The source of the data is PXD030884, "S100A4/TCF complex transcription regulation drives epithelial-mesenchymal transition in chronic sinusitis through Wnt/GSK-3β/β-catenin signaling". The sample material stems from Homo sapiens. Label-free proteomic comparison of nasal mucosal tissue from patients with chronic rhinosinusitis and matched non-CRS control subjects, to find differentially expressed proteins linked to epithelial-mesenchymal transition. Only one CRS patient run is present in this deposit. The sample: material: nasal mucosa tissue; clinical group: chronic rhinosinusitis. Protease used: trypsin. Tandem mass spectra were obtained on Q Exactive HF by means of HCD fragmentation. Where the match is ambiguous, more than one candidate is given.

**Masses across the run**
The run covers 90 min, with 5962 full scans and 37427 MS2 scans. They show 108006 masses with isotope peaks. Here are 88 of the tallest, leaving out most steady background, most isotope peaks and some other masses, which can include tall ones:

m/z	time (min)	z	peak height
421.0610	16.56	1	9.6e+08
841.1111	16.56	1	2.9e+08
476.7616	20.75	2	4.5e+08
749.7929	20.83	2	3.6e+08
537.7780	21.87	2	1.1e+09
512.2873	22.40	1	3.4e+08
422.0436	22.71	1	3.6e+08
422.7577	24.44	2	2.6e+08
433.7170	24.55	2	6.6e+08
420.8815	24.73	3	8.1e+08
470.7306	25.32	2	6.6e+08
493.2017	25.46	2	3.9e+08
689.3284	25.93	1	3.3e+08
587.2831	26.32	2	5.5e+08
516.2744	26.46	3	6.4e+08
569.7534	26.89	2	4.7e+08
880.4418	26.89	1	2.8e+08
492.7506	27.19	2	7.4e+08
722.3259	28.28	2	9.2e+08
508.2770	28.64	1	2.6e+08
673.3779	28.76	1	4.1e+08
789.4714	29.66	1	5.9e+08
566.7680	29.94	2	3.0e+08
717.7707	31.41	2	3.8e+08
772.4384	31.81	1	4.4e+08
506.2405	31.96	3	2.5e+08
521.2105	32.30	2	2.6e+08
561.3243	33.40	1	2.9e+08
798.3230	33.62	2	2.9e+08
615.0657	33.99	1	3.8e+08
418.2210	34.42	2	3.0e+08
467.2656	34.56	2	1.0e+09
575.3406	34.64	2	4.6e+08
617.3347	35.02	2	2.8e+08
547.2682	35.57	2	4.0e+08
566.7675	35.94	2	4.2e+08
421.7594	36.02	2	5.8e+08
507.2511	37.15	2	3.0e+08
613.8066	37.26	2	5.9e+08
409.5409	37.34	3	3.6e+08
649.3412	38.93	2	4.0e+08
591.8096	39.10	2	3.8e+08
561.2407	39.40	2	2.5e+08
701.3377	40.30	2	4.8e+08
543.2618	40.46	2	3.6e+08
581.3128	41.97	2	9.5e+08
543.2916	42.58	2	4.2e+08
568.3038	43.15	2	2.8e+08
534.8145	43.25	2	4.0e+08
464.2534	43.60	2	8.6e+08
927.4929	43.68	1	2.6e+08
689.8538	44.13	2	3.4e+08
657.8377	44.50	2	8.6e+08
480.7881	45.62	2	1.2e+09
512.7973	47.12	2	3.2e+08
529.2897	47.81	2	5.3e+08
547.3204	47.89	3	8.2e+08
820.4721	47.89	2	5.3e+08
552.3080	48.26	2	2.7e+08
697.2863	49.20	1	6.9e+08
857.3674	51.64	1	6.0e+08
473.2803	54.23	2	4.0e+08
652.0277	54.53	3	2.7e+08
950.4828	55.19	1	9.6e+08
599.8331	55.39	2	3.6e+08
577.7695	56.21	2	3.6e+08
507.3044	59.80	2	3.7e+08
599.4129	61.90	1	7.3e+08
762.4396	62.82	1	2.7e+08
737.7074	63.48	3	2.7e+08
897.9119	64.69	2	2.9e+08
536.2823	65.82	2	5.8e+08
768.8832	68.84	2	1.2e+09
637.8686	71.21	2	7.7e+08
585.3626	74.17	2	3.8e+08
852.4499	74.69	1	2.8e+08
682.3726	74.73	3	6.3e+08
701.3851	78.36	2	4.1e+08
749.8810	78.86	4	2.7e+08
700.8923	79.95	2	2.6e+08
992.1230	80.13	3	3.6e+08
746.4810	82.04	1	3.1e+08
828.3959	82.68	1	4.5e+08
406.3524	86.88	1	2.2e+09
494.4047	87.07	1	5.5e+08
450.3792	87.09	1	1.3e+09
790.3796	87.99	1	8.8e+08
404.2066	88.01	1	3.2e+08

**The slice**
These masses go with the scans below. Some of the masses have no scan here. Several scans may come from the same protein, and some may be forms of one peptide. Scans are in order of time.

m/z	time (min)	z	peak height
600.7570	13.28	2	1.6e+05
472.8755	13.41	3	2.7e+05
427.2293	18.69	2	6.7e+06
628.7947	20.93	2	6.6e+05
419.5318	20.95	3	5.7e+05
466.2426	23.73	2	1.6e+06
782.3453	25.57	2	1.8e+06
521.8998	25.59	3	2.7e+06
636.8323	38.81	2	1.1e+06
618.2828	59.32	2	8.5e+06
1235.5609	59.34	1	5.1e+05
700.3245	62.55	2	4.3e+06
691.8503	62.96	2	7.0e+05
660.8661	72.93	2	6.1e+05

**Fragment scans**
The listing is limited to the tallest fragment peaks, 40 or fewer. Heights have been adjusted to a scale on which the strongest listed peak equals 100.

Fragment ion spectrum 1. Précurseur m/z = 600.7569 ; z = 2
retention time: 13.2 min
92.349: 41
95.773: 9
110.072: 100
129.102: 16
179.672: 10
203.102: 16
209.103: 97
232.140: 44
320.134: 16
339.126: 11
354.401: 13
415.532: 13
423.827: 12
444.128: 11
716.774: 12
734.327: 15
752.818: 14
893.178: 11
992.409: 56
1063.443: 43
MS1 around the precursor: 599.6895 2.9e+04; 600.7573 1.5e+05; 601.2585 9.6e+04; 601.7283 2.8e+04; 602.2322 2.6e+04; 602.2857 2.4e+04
Peaks accounted for:
- immonium H, 110.072
- b2, 209.103
- y8, 992.409
- y2, 232.140
- y9, 1063.443
- b3-H2O, 320.134
- y6, 734.327
Peptide: HAEEVQC[Carbamidomethyl]DGR
Estimated confidence: probable, 90%

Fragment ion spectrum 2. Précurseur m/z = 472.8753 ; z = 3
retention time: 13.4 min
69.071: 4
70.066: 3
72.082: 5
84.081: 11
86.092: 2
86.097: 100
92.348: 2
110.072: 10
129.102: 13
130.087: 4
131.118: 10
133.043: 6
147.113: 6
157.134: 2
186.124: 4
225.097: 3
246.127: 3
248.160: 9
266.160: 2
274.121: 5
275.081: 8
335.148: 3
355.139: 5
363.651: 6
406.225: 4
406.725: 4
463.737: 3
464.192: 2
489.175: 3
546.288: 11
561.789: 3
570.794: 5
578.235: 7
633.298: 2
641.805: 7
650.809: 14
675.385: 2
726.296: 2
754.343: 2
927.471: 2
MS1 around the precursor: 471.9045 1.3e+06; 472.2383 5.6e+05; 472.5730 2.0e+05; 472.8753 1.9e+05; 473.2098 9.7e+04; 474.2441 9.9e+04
Peaks accounted for:
- immonium L/I, 86.097
- immonium K-NH3, 84.081
- immonium H, 110.072
- y4, 578.235
- immonium C(cam), 133.043
- b6++, 363.651
- b6-NH3++, 355.139
- b2, 186.124
- y2, 335.148
- y3, 464.192
- b6, 726.296
Peptide: KGHC[Carbamidomethyl]QDINEC[Carbamidomethyl]R
Estimated confidence: secure, 99%

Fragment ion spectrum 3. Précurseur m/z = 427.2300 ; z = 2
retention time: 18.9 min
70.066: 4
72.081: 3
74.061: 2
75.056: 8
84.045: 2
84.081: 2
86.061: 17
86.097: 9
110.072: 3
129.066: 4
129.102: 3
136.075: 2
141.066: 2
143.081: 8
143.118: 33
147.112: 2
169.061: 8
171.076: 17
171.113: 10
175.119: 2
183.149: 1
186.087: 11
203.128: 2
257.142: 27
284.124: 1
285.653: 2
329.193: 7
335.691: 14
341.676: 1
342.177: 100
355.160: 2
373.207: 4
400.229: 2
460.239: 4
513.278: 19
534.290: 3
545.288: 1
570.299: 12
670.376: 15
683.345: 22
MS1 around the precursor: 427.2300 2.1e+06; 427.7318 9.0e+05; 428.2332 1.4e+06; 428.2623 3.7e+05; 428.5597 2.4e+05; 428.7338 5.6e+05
Peaks accounted for:
- y7++, 342.177
- a2, 143.118
- y7, 683.345
- b2, 171.113
- immonium L/I, 86.097
- y3, 329.193
- internal AG, 129.066
- immonium P, 70.066
- y4, 400.229
- y1, 175.119
- internal PGEA, 355.160
- immonium E-H2O, 84.045
- internal PGE, 284.124
Peptide: GLPGEAGPR
Estimated confidence: probable, 90%

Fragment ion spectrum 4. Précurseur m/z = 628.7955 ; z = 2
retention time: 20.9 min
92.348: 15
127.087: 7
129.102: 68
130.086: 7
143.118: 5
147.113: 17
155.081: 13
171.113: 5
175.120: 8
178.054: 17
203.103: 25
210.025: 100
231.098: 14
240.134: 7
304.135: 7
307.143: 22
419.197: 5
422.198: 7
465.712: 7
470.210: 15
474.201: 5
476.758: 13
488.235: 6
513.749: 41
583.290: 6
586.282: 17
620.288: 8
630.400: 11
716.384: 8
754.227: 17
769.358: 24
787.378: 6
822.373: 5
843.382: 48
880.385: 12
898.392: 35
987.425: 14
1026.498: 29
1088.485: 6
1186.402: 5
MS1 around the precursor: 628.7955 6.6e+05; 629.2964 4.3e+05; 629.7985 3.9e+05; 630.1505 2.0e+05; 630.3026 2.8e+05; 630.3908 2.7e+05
Peaks accounted for:
- y1-H2O, 129.102
- y8++, 513.749
- y7, 898.392
- y8, 1026.498
- a2, 203.103
- y6, 769.358
- y2, 307.143
- y1, 147.113
- y3, 470.210
- b2, 231.098
- y7-H2O, 880.385
- parent-NH3++, 620.288
- y1-NH3, 130.086
- b7, 787.378
- y4, 583.290
- b4, 488.235
Peptide: TEKEGEIYC[Carbamidomethyl]K
Estimated confidence: secure, 99%

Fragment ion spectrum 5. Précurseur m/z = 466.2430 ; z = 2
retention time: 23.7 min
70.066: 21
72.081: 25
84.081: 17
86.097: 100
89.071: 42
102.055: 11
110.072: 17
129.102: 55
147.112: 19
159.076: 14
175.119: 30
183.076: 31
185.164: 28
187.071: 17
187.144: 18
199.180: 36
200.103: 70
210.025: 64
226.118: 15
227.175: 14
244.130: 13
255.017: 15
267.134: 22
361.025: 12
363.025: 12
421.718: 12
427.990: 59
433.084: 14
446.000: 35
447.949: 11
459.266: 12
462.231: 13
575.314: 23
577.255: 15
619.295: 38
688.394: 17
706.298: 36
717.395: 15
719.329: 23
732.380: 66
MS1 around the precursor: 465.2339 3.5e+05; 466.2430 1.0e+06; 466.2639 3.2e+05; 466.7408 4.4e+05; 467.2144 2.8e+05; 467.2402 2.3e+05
Peaks accounted for:
- immonium L/I, 86.097
- b2, 200.103
- y6, 732.380
- y5, 619.295
- b2-NH3, 183.076
- y1, 175.119
- immonium V, 72.081
- y4, 459.266
Peptide: AQLC[Carbamidomethyl]NVAR
Estimated confidence: secure, 98%

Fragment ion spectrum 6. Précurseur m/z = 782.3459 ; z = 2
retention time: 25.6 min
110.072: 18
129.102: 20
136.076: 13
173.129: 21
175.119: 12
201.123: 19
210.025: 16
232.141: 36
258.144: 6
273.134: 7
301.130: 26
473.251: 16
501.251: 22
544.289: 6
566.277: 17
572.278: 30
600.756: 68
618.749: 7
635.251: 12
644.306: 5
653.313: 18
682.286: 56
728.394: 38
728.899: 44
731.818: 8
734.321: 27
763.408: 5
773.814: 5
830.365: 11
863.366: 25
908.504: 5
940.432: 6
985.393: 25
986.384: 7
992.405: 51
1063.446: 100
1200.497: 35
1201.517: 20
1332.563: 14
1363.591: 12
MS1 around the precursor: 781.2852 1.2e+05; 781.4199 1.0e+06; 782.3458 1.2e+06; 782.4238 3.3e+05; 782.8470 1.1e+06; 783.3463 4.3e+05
Relative to scan 1, this peptide measures about 363.18 Da heavier. The peaks in common include scan 1's y2, y6, y8 and y9. Moved by the same mass: that scan's b2 to 572.278 (b5 here).
Peaks accounted for:
- y9, 1063.446
- y10++, 600.756
- y11++, 682.286
- y8, 992.405
- y2, 232.141
- y10, 1200.497
- b5, 572.278
- y6, 734.321
- internal YH, 301.130
- y7, 863.366
- b4, 501.251
- a2, 173.129
- b2, 201.123
- immonium H, 110.072
- a4, 473.251
- b11, 1332.563
- immonium Y, 136.076
- y1, 175.119
- y11, 1363.591
- y5, 635.251
- b7, 830.365
- y12++, 731.818
- internal YH-CO, 273.134
- a5, 544.289
Peptide: TVYHAEEVQC[Carbamidomethyl]DGR
Estimated confidence: secure, 99%

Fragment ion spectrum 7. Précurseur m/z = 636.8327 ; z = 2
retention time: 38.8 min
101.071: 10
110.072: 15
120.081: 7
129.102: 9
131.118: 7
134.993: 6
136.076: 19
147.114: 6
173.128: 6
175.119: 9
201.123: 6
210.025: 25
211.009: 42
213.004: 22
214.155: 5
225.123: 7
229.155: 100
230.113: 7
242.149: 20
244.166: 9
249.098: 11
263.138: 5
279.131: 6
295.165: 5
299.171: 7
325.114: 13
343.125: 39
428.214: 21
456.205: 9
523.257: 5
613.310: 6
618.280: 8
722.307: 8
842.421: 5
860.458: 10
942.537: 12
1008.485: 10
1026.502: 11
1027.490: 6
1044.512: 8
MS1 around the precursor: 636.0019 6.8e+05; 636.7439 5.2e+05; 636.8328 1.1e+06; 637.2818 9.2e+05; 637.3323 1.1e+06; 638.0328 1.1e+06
Peaks accounted for:
- y2, 229.155
- internal QTTP, 428.214
- b2, 242.149
- immonium Y, 136.076
- immonium H, 110.072
- b9-H2O, 1026.502
- immonium Q, 101.071
- b9, 1044.512
- b2-NH3, 225.123
- b9-NH3, 1027.490
- b5, 613.310
- a2, 214.155
- b7, 842.421
Peptide: LQAYHTQTTPL
Estimated confidence: favoured, 75%

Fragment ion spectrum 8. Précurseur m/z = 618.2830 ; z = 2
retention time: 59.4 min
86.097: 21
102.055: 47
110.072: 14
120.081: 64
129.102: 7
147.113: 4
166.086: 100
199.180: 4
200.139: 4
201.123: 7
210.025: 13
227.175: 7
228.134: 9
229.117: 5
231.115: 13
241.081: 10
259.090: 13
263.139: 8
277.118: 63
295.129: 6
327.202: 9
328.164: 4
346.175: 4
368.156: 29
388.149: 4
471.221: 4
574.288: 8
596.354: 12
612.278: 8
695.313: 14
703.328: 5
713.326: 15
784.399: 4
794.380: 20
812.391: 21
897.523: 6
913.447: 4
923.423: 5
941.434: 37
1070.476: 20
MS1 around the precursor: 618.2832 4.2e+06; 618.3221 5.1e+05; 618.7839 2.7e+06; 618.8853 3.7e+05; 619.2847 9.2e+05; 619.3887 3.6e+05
Peaks accounted for:
- y1, 166.086
- immonium F, 120.081
- y2-H2O, 277.118
- immonium E, 102.055
- b8, 941.434
- b3, 368.156
- b7, 812.391
- b7-H2O, 794.380
- b9, 1070.476
- b6, 713.326
- b6-H2O, 695.313
- immonium H, 110.072
- internal EE, 259.090
- internal EE-H2O, 241.081
- b5, 612.278
- internal PFTVE, 574.288
- internal TV, 201.123
- y2, 295.129
- internal VE, 229.117
- b8-H2O, 923.423
- internal PFTVEE, 703.328
- a7, 784.399
- internal PFT-H2O, 328.164
- b8++, 471.221
- internal PFT, 346.175
Peptide: TEHPFTVEEF
Estimated confidence: secure, 99%

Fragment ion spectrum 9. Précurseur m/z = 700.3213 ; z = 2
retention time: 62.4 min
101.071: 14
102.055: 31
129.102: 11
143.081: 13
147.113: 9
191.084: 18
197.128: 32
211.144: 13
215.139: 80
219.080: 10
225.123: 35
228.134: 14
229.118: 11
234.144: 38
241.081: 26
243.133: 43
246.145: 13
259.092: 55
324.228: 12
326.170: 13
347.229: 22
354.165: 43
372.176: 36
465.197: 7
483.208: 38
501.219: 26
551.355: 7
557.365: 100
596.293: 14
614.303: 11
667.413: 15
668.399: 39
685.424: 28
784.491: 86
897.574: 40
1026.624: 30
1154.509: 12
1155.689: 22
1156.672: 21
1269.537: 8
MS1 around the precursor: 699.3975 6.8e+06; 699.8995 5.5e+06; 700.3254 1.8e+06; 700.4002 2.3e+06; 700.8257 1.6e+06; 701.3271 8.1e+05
Peaks accounted for:
- immonium E, 102.055
- a2, 191.084
- y2-H2O, 228.134
- immonium Q, 101.071
- y2, 246.145
- b9, 1154.509
- y2-NH3, 229.118
- b2, 219.080
Peptide: SMQNWHQLENL
Estimated confidence: outside chance, 25%
Competing matches: MIEM[Oxidation]DGTENKSK selected as M+1 [outside chance, 5%]
The fragments do not clearly separate these candidates.

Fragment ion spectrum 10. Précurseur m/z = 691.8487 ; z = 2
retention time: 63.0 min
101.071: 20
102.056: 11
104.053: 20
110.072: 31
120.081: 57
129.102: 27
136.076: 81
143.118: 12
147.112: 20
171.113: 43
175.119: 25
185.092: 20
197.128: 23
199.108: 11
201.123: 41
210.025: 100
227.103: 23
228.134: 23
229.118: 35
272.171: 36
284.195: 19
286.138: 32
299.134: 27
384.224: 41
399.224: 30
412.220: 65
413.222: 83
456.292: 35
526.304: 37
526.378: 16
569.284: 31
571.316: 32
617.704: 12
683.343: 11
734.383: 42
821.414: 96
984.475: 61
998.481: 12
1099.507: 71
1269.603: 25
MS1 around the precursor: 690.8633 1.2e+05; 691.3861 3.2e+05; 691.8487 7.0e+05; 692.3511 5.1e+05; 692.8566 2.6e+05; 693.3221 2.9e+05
Peaks accounted for:
- y7, 821.414
- immonium Y, 136.076
- y9, 1099.507
- y8, 984.475
- b2, 171.113
- y6, 734.383
- internal LD-CO, 201.123
- y2, 272.171
- y4, 456.292
- internal LD, 229.118
- y5, 571.316
- internal GLD, 286.138
- b4, 399.224
- y1, 175.119
- y11, 1269.603
- b3, 284.195
- a2, 143.118
- parent-NH3++, 683.343
Peptide: LGLDYSYDLAPR
Estimated confidence: secure, 99%

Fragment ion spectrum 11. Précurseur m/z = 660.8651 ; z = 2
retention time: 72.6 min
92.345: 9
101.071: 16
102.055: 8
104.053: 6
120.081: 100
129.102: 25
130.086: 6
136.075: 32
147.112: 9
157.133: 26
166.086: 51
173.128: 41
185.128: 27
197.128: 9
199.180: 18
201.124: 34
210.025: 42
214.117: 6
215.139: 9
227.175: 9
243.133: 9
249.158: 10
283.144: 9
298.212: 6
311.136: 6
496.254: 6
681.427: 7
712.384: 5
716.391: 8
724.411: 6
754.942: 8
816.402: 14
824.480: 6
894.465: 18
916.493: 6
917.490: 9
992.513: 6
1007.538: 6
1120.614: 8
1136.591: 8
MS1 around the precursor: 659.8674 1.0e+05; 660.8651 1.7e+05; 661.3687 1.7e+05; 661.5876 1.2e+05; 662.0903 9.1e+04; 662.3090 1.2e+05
Peaks accounted for:
- immonium F, 120.081
- y1, 166.086
- b2, 185.128
- a2, 157.133
- y8, 894.465
- y10, 1136.591
- immonium E, 102.055
- b3, 298.212
- immonium M, 104.053
Peptide: AILEGTKPMTLF
Estimated confidence: uncertain, 50%

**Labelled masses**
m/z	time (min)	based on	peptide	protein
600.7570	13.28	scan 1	HAEEVQC[Carbamidomethyl]DGR	CSRP2
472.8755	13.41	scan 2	KGHC[Carbamidomethyl]QDINEC[Carbamidomethyl]R	LTBP2
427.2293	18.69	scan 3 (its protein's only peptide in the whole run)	GLPGEAGPR	COL11A1 (rests on one peptide)
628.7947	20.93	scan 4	TEKEGEIYC[Carbamidomethyl]K	CSRP2
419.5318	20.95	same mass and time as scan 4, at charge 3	TEKEGEIYC[Carbamidomethyl]K	CSRP2
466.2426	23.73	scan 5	AQLC[Carbamidomethyl]NVAR	LTBP2
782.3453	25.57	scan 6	TVYHAEEVQC[Carbamidomethyl]DGR	CSRP2
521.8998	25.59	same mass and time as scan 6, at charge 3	TVYHAEEVQC[Carbamidomethyl]DGR	CSRP2
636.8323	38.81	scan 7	LQAYHTQTTPL (uncertain)	AK2, if the peptide is right
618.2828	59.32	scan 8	TEHPFTVEEF	A2M
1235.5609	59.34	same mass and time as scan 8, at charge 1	TEHPFTVEEF	A2M
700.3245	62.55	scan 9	SMQNWHQLENL (only a guess)	CNN2, if the peptide is right
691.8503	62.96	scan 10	LGLDYSYDLAPR	PLBD1
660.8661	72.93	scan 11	AILEGTKPMTLF (only a guess)	PLBD1, if the peptide is right

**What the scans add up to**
- Scans 1, 4 and 6: 3 peptides of Cysteine and glycine-rich protein 2 (CSRP2, Q16527). These scans cover residues 16-28 and 159-168 of its 193 residues.
- Scans 2 and 5: 2 peptides of Latent-transforming growth factor beta-binding protein 2 (LTBP2, Q14767). These scans cover residues 965-975 and 1633-1640 of its 1821 residues.